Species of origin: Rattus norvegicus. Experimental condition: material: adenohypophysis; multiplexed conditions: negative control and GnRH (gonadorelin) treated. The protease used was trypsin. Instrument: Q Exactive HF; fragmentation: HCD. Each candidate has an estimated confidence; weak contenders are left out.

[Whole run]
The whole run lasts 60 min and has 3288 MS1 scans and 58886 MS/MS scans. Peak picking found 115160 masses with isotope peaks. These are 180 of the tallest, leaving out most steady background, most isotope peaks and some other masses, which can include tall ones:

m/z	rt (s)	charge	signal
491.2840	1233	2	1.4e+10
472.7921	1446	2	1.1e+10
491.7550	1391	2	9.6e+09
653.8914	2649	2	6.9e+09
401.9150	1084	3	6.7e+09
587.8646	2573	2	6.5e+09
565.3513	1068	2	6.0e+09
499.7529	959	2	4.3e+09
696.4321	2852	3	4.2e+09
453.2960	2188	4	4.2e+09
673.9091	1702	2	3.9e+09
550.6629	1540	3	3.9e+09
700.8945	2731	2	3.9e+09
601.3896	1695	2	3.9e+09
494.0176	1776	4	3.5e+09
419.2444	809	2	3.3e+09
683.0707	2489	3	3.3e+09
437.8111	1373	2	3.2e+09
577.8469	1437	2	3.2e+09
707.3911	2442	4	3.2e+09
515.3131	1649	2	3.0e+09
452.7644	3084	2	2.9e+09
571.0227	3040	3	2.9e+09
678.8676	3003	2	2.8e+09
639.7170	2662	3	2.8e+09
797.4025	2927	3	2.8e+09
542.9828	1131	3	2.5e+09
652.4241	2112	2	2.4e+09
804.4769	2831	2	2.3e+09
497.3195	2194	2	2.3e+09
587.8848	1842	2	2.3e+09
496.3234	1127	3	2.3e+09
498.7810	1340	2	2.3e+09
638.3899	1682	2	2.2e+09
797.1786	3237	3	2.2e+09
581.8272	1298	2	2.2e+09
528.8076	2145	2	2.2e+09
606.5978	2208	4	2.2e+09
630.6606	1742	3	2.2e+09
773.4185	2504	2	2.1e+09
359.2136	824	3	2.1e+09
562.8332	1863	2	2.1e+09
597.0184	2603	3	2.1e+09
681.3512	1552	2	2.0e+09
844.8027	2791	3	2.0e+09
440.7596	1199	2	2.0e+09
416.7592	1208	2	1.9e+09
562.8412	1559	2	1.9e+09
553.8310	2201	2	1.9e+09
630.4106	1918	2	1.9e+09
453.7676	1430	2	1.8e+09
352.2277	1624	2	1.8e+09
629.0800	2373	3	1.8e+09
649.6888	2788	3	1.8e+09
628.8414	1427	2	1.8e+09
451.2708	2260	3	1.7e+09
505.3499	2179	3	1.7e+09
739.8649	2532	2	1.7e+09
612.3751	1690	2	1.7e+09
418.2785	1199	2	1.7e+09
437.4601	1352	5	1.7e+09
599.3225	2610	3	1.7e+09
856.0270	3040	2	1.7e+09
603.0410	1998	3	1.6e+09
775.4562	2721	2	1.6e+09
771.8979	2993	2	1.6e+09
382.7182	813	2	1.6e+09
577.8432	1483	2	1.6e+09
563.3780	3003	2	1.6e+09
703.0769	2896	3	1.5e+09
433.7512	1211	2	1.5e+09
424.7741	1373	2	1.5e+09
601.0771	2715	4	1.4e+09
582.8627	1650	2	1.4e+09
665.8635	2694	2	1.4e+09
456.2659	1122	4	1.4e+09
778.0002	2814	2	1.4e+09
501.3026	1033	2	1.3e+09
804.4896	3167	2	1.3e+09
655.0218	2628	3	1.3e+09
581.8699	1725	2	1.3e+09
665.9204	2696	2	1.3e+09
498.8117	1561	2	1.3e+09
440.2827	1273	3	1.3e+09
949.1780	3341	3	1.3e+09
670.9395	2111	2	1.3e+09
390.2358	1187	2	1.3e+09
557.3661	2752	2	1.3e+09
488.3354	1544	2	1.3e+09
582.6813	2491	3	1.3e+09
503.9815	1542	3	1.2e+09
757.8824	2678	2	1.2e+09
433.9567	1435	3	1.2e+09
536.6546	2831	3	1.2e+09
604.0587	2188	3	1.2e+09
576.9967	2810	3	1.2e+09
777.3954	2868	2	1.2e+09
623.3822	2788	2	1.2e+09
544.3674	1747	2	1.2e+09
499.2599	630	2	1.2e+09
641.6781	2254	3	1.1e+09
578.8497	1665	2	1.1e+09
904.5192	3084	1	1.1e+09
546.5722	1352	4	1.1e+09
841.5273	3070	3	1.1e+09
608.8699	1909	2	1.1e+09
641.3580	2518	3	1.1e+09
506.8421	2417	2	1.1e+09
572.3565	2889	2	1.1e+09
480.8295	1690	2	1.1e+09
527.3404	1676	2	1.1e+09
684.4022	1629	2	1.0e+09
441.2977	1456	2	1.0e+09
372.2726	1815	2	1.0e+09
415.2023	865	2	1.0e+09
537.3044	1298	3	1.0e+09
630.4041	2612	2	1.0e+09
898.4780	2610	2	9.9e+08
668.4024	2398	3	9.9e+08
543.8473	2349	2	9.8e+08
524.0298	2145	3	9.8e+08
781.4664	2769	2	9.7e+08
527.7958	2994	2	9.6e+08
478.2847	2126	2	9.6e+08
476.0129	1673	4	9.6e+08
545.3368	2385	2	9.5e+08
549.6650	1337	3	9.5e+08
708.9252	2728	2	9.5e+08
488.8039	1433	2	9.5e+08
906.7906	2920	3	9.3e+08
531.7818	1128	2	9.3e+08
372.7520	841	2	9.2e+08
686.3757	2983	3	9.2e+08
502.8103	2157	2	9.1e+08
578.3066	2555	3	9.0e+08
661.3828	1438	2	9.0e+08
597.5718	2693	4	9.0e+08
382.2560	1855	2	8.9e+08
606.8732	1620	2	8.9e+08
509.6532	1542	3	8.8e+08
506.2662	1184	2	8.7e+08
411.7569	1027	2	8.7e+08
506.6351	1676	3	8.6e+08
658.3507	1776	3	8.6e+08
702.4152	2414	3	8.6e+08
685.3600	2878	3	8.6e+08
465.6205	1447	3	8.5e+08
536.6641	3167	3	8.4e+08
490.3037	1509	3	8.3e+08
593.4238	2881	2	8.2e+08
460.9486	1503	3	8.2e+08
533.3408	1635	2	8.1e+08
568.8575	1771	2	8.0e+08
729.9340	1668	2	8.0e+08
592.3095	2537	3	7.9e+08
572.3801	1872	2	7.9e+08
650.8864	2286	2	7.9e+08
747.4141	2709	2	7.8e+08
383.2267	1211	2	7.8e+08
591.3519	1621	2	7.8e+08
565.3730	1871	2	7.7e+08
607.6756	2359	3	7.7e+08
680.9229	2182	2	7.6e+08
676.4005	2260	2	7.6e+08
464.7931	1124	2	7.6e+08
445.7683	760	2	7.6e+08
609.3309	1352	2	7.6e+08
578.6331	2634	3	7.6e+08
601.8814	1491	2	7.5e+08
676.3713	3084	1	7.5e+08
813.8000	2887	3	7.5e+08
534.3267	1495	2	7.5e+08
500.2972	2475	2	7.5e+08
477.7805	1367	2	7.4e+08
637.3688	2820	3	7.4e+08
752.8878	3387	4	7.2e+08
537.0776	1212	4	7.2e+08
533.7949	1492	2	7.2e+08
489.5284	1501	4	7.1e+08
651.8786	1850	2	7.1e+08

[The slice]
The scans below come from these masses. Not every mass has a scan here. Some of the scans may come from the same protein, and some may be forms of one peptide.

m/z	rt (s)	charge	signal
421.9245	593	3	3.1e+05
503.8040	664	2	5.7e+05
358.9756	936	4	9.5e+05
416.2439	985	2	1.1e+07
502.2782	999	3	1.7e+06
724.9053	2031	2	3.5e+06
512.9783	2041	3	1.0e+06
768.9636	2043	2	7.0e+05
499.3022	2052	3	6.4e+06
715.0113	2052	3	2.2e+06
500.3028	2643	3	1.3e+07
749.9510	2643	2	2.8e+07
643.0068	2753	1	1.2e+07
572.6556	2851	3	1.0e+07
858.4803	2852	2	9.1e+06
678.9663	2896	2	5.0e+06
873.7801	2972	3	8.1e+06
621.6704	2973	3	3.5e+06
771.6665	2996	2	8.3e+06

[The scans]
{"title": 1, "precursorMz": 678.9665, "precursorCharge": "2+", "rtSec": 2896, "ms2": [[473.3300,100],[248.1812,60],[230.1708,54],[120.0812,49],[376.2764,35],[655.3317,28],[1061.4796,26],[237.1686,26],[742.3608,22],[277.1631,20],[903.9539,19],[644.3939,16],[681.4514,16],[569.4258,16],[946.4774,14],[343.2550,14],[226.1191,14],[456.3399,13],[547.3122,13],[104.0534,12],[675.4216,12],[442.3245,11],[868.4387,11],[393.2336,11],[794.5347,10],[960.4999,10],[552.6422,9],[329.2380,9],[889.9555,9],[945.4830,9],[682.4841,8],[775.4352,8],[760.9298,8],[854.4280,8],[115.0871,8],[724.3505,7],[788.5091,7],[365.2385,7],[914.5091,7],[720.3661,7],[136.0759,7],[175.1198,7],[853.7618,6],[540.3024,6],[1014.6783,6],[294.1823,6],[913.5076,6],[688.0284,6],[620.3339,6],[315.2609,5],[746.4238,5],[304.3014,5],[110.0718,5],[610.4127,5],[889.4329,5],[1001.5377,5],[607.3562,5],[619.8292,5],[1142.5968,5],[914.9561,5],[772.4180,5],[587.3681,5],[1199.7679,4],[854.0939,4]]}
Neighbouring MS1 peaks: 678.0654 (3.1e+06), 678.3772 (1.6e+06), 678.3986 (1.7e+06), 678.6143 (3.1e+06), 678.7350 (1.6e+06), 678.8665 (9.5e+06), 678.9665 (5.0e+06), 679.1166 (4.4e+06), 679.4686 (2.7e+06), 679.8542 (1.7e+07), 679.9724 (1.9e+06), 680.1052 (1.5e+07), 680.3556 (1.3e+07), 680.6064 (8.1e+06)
Proposed sequence: (tmt)-LLLITTPK(tmt) [confident, 99%]
Protein: Coiled-coil domain-containing protein 80 (Ccdc80, Q6QD51)
Peak annotations: {"473.3300": "y2", "230.1708": "cleaved tag", "376.2764": "y1", "569.4258": "b3", "343.2550": "b1", "456.3399": "b2", "675.4216": "y4", "788.5091": "y5", "1014.6783": "y7", "315.2609": "a1"}

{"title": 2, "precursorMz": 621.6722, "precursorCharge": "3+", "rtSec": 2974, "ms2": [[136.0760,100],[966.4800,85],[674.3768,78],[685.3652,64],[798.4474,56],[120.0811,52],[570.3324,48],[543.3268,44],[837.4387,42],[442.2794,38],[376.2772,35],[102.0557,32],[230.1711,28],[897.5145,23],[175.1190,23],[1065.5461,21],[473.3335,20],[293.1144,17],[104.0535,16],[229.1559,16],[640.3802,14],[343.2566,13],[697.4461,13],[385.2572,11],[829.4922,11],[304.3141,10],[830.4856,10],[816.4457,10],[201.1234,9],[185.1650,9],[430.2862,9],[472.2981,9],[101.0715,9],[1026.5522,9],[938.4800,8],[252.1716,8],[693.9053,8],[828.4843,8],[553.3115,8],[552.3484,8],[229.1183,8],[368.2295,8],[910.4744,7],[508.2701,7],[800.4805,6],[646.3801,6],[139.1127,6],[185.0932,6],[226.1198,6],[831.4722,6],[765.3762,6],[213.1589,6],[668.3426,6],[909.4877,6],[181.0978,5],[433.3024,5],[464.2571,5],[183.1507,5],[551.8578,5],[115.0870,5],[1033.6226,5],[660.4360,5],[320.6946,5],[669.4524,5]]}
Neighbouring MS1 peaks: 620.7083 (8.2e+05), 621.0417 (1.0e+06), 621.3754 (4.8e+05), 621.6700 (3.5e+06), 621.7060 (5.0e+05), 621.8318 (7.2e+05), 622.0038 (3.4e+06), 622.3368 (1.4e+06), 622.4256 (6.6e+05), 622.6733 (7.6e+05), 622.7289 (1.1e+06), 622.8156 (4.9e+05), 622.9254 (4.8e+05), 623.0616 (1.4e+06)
Proposed sequence: (tmt)-LEAMYEVIDQGPIR [confident, 99%]
Protein: Coiled-coil domain-containing protein 80 (Ccdc80, Q6QD51)
Peak annotations: {"136.0760": "Imm-Y", "966.4800": "b6", "674.3768": "b4", "685.3652": "y6", "798.4474": "y7", "570.3324": "y5", "543.3268": "b3", "837.4387": "b5", "442.2794": "y4", "102.0557": "Imm-E", "230.1711": "cleaved tag", "897.5145": "y8", "175.1190": "y1", "1065.5461": "b7", "293.1144": "internal YE", "104.0535": "Imm-M", "343.2566": "b1", "385.2572": "y3", "201.1234": "internal EV-CO", "185.1650": "internal VI-CO", "472.2981": "b2", "101.0715": "Imm-Q", "1026.5522": "y9", "938.4800": "a6", "553.3115": "y5-NH3", "229.1183": "internal EV", "368.2295": "y3-NH3", "646.3801": "a4", "213.1589": "internal VI", "668.3426": "y6-NH3"}

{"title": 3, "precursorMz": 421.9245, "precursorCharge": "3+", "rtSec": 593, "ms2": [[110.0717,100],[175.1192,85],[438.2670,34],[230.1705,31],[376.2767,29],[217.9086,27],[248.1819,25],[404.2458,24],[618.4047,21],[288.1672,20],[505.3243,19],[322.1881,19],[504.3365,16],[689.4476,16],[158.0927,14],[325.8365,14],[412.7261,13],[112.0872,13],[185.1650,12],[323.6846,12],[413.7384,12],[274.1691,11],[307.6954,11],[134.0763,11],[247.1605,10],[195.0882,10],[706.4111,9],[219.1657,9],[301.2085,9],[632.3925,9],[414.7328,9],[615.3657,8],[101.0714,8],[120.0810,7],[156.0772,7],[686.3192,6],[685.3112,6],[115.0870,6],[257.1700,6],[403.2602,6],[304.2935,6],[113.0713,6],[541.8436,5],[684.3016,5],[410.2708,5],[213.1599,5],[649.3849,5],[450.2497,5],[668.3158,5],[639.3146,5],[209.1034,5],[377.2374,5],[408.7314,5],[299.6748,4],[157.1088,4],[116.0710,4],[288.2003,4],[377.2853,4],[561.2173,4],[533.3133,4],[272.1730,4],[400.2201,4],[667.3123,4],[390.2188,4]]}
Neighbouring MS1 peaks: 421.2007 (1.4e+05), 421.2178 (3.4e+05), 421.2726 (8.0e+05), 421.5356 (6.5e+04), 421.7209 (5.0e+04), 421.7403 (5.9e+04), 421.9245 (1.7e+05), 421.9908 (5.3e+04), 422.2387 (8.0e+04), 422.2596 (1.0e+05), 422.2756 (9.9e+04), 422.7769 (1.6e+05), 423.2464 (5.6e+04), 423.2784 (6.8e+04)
Proposed sequence: (tmt)-AHHALEK(tmt) [confident, 99%]
Protein: Rho guanine nucleotide exchange factor 5 (Arhgef5, E9PT59)
Peak annotations: {"110.0717": "Imm-H", "438.2670": "b2", "230.1705": "cleaved tag", "376.2767": "y1", "618.4047": "y3", "288.1672": "b3++", "505.3243": "y2", "322.1881": "internal HAL", "689.4476": "y4", "323.6846": "b4++", "301.2085": "b1", "410.2708": "a2"}

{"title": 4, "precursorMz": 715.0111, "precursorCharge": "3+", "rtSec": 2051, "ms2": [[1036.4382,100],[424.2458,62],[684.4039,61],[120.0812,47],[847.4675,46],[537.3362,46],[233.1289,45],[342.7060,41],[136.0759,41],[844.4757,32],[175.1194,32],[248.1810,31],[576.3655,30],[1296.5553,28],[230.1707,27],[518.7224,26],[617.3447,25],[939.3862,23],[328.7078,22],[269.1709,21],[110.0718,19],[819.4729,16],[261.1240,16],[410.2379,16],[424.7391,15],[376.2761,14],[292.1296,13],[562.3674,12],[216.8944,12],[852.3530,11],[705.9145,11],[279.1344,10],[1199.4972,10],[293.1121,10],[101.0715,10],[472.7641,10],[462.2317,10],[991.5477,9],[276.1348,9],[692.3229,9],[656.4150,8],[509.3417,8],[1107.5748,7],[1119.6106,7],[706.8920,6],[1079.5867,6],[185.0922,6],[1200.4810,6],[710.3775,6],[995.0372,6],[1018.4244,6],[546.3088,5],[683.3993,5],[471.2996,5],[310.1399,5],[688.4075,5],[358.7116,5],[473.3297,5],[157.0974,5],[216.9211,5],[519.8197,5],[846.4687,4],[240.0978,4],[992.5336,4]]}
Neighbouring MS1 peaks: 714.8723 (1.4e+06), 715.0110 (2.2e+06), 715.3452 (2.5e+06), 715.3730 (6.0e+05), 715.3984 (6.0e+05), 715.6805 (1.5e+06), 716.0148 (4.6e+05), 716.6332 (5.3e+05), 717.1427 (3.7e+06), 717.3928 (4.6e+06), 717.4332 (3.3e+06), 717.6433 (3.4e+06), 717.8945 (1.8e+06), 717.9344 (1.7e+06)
Proposed sequence: (tmt)-GHLFYPYPSC(cam)TETADR [confident, 99%]
Protein: Suppressor of tumorigenicity 7 protein-like (St7l, Q68FW3)
Peak annotations: {"1036.4382": "y9", "684.4039": "b4", "120.0812": "Imm-F", "847.4675": "b5", "537.3362": "b3", "233.1289": "internal YP-CO", "342.7060": "b4++", "136.0759": "Imm-Y", "175.1194": "y1", "1296.5553": "y11", "230.1707": "cleaved tag", "518.7224": "y9++", "939.3862": "y8", "269.1709": "b3++", "110.0718": "Imm-H", "819.4729": "a5", "261.1240": "internal YP", "852.3530": "y7", "1199.4972": "y10", "472.7641": "b6++", "462.2317": "y4", "692.3229": "y6", "509.3417": "a3", "1107.5748": "b7", "1079.5867": "a7", "185.0922": "internal PS", "1018.4244": "y9-H2O", "157.0974": "internal PS-CO"}

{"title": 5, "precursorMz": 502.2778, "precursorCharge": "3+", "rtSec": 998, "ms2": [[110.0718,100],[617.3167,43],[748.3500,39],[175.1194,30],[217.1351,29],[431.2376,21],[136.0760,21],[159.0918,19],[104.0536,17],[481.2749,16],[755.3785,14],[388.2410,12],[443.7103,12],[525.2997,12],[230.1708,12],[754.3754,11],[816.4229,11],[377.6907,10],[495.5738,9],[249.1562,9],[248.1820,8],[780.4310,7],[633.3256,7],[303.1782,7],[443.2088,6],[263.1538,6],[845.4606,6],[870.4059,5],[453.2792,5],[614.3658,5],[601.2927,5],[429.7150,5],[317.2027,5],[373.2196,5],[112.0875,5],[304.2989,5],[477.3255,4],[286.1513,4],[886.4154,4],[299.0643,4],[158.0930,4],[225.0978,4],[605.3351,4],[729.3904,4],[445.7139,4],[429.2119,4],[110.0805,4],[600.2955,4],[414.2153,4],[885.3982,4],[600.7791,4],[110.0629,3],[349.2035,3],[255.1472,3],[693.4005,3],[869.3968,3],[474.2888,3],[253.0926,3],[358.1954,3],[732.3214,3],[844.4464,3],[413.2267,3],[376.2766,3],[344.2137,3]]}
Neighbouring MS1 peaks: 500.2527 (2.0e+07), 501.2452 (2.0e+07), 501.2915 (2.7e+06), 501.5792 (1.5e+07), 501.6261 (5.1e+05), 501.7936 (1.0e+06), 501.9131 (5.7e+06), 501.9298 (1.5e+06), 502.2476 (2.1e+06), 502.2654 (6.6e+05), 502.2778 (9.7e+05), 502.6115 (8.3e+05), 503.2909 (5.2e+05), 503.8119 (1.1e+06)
Proposed sequence: (tmt)-GGHPFSSETK(tmt) [leaning, 65%]; another sequence or form [doubtful, 35%]
Protein: Caspase-1 (Casp1, P43527), if the peptide is right
Peak annotations: {"110.0718": "Imm-H", "481.2749": "b3", "230.1708": "cleaved tag", "780.4310": "y5", "453.2792": "a3", "477.3255": "y2", "693.4005": "y4", "376.2766": "y1", "344.2137": "b2"}
Probably mixed in: (tmt)-SANMDHWQQR (3+, m/z 501.24): y1 175.1194, y2 303.1782, b2 388.2410, y3 431.2376, y4 617.3167, b4 633.3256, b5 748.3500, y5 754.3754

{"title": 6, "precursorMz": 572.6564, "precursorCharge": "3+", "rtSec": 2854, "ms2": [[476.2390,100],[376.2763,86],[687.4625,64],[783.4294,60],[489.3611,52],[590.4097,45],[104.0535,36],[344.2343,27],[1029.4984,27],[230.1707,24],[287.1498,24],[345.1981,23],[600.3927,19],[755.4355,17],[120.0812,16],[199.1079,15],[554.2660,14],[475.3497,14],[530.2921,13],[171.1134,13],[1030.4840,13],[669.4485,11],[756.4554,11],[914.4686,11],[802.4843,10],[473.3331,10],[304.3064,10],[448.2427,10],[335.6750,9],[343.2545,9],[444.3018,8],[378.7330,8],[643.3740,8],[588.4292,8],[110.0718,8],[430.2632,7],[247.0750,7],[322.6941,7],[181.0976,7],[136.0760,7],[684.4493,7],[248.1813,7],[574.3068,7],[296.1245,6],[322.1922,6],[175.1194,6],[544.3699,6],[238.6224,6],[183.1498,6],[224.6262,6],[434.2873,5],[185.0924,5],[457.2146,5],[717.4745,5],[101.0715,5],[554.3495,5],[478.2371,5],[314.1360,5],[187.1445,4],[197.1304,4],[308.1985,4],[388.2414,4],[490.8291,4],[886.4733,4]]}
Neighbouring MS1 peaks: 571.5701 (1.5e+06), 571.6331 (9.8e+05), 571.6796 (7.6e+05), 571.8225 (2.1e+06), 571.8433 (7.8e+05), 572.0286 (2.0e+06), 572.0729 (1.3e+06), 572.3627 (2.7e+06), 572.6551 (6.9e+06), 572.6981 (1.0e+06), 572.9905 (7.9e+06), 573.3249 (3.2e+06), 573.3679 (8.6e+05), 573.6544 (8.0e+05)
Proposed sequence: (tmt)-DMPPLMDPTLK(tmt) [confident, 99%]
Protein: glutathione transferase (Gstt3, A0A8I6GKZ0)
Peak annotations: {"476.2390": "b2", "376.2763": "y1", "687.4625": "y4", "783.4294": "b5", "489.3611": "y2", "590.4097": "y3", "104.0535": "Imm-M", "344.2343": "y4++", "1029.4984": "b7", "230.1707": "cleaved tag", "345.1981": "b1", "755.4355": "a5", "199.1079": "internal PT", "554.2660": "internal PPLMD", "171.1134": "internal PT-CO", "669.4485": "y4-H2O", "914.4686": "b6", "802.4843": "y5", "448.2427": "a2", "247.0750": "internal MD", "181.0976": "internal PT-H2O", "296.1245": "internal DPT-H2O", "457.2146": "internal PLMD", "314.1360": "internal DPT", "308.1985": "internal PPL", "886.4733": "a6"}

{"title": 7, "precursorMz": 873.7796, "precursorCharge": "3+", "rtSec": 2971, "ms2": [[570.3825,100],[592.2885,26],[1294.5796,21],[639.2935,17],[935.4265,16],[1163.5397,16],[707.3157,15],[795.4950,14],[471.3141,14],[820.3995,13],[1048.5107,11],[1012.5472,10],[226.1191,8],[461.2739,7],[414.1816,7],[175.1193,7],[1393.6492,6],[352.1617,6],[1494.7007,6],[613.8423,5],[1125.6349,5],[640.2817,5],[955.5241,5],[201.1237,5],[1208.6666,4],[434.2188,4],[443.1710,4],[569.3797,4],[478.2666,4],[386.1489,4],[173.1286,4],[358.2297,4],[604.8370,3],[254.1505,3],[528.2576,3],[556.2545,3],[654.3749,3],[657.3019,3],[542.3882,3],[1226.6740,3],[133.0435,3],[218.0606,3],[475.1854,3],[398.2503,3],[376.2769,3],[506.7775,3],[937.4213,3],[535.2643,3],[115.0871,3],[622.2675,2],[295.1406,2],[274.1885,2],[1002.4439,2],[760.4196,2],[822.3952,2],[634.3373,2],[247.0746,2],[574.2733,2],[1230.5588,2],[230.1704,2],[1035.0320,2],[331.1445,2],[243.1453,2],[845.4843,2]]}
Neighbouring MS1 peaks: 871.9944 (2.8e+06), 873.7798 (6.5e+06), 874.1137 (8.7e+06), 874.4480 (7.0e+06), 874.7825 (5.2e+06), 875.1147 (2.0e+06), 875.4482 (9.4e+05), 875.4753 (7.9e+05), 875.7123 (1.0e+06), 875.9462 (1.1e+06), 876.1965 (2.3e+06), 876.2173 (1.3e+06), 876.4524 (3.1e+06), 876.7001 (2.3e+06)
Proposed sequence: (tmt)-QLVPQC(cam)GLTVMDLDIDGTC(cam)VR [confident, 99%]
Protein: Pyridoxal-dependent decarboxylase domain-containing protein 1 (Pdxdc1, A0A1W2Q6L1)
Peak annotations: {"570.3825": "b3", "592.2885": "y5", "1294.5796": "y11", "935.4265": "y8", "1163.5397": "y10", "707.3157": "y6", "795.4950": "b5", "471.3141": "b2", "820.3995": "y7", "1048.5107": "y9", "1012.5472": "b7", "226.1191": "internal PQ", "175.1193": "y1", "1393.6492": "y12", "1494.7007": "y13", "1125.6349": "b8", "955.5241": "b6", "201.1237": "internal TV", "1208.6666": "b9-H2O", "434.2188": "y3", "443.1710": "internal PQC(cam)G", "386.1489": "internal PQC(cam)", "173.1286": "internal TV-CO", "358.2297": "b1", "556.2545": "internal PQC(cam)GL", "657.3019": "internal PQC(cam)GLT", "542.3882": "a3", "1226.6740": "b9", "133.0435": "Imm-C(cam)", "218.0606": "internal C(cam)G", "475.1854": "internal MDLD", "535.2643": "y4", "274.1885": "y2", "247.0746": "internal MD", "574.2733": "y5-H2O", "230.1704": "cleaved tag", "331.1445": "internal C(cam)GL"}

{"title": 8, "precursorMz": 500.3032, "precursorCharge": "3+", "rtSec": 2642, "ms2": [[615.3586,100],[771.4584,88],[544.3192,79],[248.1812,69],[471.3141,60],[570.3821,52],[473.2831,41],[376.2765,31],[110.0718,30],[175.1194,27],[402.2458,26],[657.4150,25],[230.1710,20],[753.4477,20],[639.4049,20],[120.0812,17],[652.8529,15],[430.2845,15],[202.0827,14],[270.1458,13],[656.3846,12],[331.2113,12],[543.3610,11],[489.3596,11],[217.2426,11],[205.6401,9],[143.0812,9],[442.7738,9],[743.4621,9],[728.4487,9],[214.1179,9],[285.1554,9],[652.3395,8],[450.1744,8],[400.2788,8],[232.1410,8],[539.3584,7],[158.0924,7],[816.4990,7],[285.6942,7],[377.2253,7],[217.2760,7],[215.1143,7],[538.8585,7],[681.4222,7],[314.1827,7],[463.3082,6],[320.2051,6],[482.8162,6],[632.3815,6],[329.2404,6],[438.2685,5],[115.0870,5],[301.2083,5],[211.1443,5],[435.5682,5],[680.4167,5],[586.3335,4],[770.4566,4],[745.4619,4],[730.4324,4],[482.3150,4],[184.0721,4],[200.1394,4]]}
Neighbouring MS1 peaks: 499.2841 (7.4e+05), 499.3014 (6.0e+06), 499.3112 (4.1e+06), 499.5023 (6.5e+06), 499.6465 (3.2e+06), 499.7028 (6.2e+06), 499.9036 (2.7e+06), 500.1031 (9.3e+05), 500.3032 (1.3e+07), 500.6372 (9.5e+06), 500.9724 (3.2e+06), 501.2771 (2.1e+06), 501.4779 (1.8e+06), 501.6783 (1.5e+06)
Proposed sequence: (tmt)-VAAVSNIAAAAVGR [confident, 99%]
Protein: Pyridoxal-dependent decarboxylase domain-containing protein 1 (Pdxdc1, A0A1W2Q6L1)
Peak annotations: {"615.3586": "y7", "771.4584": "b6", "544.3192": "y6", "471.3141": "b3", "570.3821": "b4", "473.2831": "y5", "175.1194": "y1", "402.2458": "y4", "657.4150": "b5", "230.1710": "cleaved tag", "753.4477": "b6-H2O", "639.4049": "b5-H2O", "202.0827": "internal SN", "331.2113": "y3", "143.0812": "internal AA", "743.4621": "a6", "728.4487": "y8", "214.1179": "internal AAA", "285.1554": "internal AAAA", "400.2788": "b2", "232.1410": "y2", "158.0924": "y1-NH3", "215.1143": "y2-NH3", "314.1827": "y3-NH3", "329.2404": "b1", "115.0870": "internal AA-CO", "184.0721": "internal SN-H2O"}

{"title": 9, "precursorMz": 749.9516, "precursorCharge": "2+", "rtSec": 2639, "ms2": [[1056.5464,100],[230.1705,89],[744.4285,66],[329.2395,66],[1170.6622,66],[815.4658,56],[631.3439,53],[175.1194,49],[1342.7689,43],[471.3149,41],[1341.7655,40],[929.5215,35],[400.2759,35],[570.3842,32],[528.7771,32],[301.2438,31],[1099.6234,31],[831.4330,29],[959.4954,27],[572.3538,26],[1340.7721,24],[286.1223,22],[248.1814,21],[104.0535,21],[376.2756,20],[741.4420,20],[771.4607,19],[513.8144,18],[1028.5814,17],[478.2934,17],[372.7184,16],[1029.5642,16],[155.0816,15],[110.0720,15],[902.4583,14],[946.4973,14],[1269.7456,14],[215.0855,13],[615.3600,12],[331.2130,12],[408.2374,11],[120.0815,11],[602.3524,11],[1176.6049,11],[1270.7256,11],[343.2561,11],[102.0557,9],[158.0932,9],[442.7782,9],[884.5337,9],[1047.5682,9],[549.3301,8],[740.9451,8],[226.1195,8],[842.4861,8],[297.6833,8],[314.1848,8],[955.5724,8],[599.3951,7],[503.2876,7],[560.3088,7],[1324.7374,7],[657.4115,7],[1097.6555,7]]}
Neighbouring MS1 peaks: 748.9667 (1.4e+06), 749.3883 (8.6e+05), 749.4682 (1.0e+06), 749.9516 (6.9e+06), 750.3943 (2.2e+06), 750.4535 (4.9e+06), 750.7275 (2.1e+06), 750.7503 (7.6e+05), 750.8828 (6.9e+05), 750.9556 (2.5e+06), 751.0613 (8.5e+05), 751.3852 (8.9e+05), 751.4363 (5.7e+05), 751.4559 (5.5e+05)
Same neutral mass as scan 8, in a different charge state and at about the same time. The peaks in common include scan 8's b2, b3, b4, b5, b6, y1, y3 and y7.
Proposed sequence: (tmt)-VAAVSNIAAAAVGR [confident, 99%]
Protein: Pyridoxal-dependent decarboxylase domain-containing protein 1 (Pdxdc1, A0A1W2Q6L1)
Peak annotations: {"230.1705": "cleaved tag", "329.2395": "b1", "1170.6622": "y13", "175.1194": "y1", "471.3149": "b3", "929.5215": "y10", "400.2759": "b2", "570.3842": "b4", "301.2438": "a1", "1099.6234": "y12", "741.4420": "prec-NH3++", "771.4607": "b6", "1028.5814": "y11", "615.3600": "y7", "331.2130": "y3", "158.0932": "y1-NH3", "884.5337": "b7", "740.9451": "prec-H2O++", "842.4861": "y9", "314.1848": "y3-NH3", "955.5724": "b8", "657.4115": "b5", "1097.6555": "b10"}

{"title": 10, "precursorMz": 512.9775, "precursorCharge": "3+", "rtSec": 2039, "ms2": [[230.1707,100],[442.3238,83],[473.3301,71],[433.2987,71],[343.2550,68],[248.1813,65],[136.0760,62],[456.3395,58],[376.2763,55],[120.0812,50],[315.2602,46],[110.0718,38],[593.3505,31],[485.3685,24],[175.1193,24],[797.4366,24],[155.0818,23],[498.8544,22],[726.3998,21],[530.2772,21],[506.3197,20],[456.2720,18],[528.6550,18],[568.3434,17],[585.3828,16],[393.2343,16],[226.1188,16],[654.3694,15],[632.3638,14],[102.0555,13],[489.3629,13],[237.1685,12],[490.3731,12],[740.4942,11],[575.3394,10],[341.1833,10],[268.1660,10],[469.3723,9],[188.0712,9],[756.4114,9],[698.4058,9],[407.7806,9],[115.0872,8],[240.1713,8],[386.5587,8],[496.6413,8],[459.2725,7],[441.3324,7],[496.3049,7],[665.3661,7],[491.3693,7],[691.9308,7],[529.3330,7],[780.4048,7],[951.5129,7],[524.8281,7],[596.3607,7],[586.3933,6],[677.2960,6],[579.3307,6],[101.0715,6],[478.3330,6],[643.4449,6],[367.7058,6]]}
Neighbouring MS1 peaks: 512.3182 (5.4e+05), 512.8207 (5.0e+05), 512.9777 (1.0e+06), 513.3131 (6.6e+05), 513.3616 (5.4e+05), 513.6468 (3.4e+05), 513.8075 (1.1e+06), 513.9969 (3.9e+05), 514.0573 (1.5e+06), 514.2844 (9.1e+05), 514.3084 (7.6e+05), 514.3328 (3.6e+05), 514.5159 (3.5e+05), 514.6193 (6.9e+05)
Proposed sequence: (tmt)-DQGPVAPGLPK(tmt) [confident, 99%]
Protein: Microtubule-associated protein 6 (Map6, Q63560)
Peak annotations: {"230.1707": "cleaved tag", "473.3301": "y2", "376.2763": "y1", "797.4366": "b6", "726.3998": "b5", "530.2772": "b3", "237.1685": "y2++", "740.4942": "y5", "698.4058": "a5", "780.4048": "b6-NH3", "951.5129": "b8", "101.0715": "Imm-Q"}

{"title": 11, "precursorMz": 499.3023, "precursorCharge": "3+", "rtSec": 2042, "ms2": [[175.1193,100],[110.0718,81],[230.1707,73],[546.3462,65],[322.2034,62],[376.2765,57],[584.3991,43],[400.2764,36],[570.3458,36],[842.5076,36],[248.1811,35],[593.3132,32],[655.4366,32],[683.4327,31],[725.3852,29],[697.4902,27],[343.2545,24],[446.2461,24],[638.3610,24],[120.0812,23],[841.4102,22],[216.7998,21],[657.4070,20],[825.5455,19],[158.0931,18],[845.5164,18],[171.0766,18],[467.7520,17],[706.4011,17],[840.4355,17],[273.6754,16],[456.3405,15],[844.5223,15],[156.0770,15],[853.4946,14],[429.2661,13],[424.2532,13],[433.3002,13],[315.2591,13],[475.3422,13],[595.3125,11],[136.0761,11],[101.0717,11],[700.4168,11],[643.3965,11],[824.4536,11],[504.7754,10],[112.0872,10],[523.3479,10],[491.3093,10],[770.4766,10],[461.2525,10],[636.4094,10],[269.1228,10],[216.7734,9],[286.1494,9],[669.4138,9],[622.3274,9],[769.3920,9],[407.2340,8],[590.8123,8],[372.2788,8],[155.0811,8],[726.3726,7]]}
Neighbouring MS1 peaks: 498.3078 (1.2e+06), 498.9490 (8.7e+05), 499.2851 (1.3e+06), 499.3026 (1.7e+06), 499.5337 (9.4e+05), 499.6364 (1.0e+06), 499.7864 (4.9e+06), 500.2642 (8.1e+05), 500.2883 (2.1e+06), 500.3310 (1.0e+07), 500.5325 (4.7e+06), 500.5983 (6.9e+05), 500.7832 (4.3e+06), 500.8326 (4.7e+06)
Proposed sequence: (tmt)-GLP(ox)GLP(ox)GPP(ox)GK(tmt) [leaning, 75%]; another sequence or form [doubtful, 25%]
Protein: Collagen type IV alpha 4 chain (Col4a4, A0A8I6A9Z5), if the peptide is right
Peak annotations: {"230.1707": "cleaved tag", "546.3462": "y3", "322.2034": "y4++", "376.2765": "y1", "400.2764": "b2", "570.3458": "b4", "655.4366": "a5", "683.4327": "b5", "273.6754": "y3++", "853.4946": "b7", "433.3002": "y2", "700.4168": "y5", "643.3965": "y4", "407.2340": "y6++", "372.2788": "a2"}

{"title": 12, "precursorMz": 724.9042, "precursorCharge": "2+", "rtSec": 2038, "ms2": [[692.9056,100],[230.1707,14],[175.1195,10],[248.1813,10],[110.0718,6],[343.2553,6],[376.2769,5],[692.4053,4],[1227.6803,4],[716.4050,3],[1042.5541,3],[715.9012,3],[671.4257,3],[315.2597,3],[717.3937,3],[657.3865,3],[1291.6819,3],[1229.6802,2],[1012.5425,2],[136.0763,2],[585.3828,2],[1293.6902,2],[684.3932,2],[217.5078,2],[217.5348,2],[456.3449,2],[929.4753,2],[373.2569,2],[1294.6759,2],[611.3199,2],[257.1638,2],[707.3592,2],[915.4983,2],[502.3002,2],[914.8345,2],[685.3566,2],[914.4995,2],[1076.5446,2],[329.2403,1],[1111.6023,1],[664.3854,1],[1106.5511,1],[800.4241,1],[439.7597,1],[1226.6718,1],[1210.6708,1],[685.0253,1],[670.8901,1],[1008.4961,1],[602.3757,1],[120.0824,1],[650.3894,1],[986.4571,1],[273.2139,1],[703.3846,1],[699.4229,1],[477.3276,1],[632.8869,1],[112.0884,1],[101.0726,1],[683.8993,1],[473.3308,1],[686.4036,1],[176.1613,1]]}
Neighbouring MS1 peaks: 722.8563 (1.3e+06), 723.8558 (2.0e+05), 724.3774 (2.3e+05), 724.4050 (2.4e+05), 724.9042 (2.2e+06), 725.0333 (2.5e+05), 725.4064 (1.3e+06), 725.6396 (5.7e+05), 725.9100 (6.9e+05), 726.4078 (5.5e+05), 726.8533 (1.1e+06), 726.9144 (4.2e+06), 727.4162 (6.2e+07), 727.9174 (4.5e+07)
Proposed sequence: (tmt)-LLENM(ox)TEVVR [fairly confident, 90%]
Protein: Pyridoxal-dependent decarboxylase domain-containing protein 1 (Pdxdc1, A0A1W2Q6L1)
Peak annotations: {"692.9056": "prec-CH4SO++", "230.1707": "cleaved tag", "175.1195": "y1", "343.2553": "b1", "716.4050": "prec-H2O++ isotope", "1042.5541": "y9-CH4SO", "715.9012": "prec-H2O++", "315.2597": "a1", "585.3828": "b3", "929.4753": "y8-CH4SO", "373.2569": "y3", "257.1638": "y2-NH3", "502.3002": "y4", "1076.5446": "b7", "1106.5511": "y9", "800.4241": "y7-CH4SO", "699.4229": "b4", "112.0884": "Imm-R-NH3"}

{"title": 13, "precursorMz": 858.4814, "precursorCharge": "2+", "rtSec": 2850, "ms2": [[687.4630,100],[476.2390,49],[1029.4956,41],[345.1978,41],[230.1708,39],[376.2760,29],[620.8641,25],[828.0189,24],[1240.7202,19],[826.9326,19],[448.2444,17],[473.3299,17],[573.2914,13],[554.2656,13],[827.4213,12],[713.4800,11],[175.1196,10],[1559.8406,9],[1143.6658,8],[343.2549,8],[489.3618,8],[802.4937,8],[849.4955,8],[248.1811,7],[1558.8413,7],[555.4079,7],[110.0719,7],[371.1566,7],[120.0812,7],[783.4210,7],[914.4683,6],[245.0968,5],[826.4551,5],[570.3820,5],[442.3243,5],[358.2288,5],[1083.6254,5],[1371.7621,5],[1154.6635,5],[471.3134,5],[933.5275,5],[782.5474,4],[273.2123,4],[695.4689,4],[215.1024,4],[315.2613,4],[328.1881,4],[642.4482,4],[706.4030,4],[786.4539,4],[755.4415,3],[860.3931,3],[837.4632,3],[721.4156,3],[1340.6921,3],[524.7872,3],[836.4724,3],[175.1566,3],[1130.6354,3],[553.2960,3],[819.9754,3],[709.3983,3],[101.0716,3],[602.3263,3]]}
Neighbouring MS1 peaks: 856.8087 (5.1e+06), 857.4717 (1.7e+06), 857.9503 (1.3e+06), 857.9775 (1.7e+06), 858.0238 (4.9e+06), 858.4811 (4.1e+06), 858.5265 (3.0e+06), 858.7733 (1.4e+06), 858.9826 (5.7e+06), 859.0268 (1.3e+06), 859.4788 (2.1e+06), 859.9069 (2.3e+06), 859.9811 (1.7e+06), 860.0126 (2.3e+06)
Same neutral mass as scan 6, at another charge and at about the same time. Shared peaks include scan 6's b1, b2, b6, b7, y1, y2, y4 and y5.
Proposed sequence: (tmt)-DMPPLMDPTLK(tmt) [confident, 99%]
Protein: glutathione transferase (Gstt3, A0A8I6GKZ0)
Peak annotations: {"687.4630": "y4", "476.2390": "b2", "1029.4956": "b7", "345.1978": "b1", "230.1708": "cleaved tag", "376.2760": "y1", "620.8641": "y9++", "1240.7202": "y9", "448.2444": "a2", "573.2914": "b3", "554.2656": "internal PPLMD", "1143.6658": "y8", "489.3618": "y2", "802.4937": "y5", "914.4683": "b6", "1371.7621": "y10", "933.5275": "y6", "1340.6921": "b10"}

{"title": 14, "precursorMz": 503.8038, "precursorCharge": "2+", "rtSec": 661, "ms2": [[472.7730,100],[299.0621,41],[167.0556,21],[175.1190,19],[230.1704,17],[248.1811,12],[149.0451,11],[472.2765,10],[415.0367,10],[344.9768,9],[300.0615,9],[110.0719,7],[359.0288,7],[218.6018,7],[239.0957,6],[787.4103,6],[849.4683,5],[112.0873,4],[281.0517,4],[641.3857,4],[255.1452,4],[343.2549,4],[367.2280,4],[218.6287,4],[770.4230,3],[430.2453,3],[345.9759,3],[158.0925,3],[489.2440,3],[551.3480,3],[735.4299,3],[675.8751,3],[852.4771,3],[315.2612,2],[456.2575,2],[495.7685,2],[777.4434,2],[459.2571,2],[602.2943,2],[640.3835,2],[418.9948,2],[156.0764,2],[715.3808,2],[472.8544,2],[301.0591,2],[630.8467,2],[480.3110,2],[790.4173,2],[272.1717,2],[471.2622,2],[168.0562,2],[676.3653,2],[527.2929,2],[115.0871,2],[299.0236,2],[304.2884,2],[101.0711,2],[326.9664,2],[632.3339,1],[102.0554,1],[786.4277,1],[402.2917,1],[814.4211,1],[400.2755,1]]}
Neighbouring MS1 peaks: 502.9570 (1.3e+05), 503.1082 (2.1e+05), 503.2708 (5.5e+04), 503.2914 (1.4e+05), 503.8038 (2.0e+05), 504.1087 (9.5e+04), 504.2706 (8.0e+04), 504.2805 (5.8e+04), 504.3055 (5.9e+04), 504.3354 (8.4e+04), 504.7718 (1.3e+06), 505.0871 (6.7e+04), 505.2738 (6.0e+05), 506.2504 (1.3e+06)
Proposed sequence: (tmt)-HLAPSPR [leaning, 70%]; another sequence or form [doubtful, 30%]
Protein: Coiled-coil domain-containing protein 80 (Ccdc80, Q6QD51), if the peptide is right
Peak annotations: {"175.1190": "y1", "230.1704": "cleaved tag", "110.0719": "Imm-H", "112.0873": "Imm-R-NH3", "255.1452": "y2-NH3", "367.2280": "b1", "158.0925": "y1-NH3", "551.3480": "b3", "735.4299": "b5", "456.2575": "y4", "640.3835": "y6", "480.3110": "b2", "272.1717": "y2", "527.2929": "y5"}

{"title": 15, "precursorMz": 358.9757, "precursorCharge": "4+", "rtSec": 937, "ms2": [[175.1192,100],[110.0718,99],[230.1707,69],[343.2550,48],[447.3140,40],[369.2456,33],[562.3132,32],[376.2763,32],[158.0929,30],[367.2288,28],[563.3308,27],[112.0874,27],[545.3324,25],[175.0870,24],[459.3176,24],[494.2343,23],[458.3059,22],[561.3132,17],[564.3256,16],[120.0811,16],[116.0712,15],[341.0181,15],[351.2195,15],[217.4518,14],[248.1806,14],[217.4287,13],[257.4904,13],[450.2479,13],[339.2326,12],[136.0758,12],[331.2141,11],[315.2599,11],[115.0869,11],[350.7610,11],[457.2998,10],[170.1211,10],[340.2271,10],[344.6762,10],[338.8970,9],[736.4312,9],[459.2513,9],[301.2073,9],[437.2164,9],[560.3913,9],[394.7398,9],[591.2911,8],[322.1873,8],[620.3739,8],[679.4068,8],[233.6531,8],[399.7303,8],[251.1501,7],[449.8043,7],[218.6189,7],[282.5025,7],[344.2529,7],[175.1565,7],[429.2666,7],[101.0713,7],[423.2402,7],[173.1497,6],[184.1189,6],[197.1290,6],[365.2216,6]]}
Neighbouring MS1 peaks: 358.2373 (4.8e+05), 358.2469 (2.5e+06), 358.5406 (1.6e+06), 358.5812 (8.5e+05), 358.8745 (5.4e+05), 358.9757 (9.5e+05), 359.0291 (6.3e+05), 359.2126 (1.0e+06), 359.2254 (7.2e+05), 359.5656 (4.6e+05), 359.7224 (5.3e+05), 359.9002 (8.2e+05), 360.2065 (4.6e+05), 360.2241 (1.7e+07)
Proposed sequence: (tmt)-HLAGQHLAK(tmt) [confident, 99%]
Protein: Torsin-2A (Tor2a, Q6AYR4)
Peak annotations: {"110.0718": "Imm-H", "230.1707": "cleaved tag", "447.3140": "y2", "376.2763": "y1", "367.2288": "b1", "450.2479": "internal QHLA", "339.2326": "a1", "736.4312": "b5", "560.3913": "y3", "322.1873": "internal HLA", "101.0713": "Imm-Q", "184.1189": "b1++"}

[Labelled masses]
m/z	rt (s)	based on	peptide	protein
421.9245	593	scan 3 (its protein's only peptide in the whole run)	(tmt)-AHHALEK(tmt)	Arhgef5 (rests on one peptide)
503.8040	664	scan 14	(tmt)-HLAPSPR (uncertain)	Ccdc80, if the peptide is right
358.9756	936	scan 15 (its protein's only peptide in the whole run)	(tmt)-HLAGQHLAK(tmt)	Tor2a (rests on one peptide)
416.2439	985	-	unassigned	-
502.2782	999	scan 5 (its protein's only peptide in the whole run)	(tmt)-GGHPFSSETK(tmt) (uncertain)	Casp1, if the peptide is right (rests on one peptide)
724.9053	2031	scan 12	(tmt)-LLENM(ox)TEVVR	Pdxdc1
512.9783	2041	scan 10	(tmt)-DQGPVAPGLPK(tmt)	Map6
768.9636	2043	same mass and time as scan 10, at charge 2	(tmt)-DQGPVAPGLPK(tmt)	Map6
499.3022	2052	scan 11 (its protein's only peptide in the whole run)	(tmt)-GLP(ox)GLP(ox)GPP(ox)GK(tmt) (uncertain)	Col4a4, if the peptide is right (rests on one peptide)
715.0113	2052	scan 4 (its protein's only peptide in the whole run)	(tmt)-GHLFYPYPSC(cam)TETADR	St7l (rests on one peptide)
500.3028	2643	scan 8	(tmt)-VAAVSNIAAAAVGR	Pdxdc1
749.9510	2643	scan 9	(tmt)-VAAVSNIAAAAVGR	Pdxdc1
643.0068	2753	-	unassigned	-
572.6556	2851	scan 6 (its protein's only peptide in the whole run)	(tmt)-DMPPLMDPTLK(tmt)	Gstt3 (rests on one peptide)
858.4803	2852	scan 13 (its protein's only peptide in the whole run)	(tmt)-DMPPLMDPTLK(tmt)	Gstt3 (rests on one peptide)
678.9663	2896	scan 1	(tmt)-LLLITTPK(tmt)	Ccdc80
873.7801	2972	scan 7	(tmt)-QLVPQC(cam)GLTVMDLDIDGTC(cam)VR	Pdxdc1
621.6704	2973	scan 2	(tmt)-LEAMYEVIDQGPIR	Ccdc80
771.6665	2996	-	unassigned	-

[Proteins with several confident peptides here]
- Scans 1 and 2: 2 peptides of Coiled-coil domain-containing protein 80 (Ccdc80, Q6QD51). These scans cover residues 254-267 and 624-631 of its 949 residues. Scan 14 may belong here too.
- Scans 7, 8, 9 and 12: 3 peptides of Pyridoxal-dependent decarboxylase domain-containing protein 1 (Pdxdc1, A0A1W2Q6L1). These scans cover residues 444-457, 475-495 and 642-651 of its 820 residues.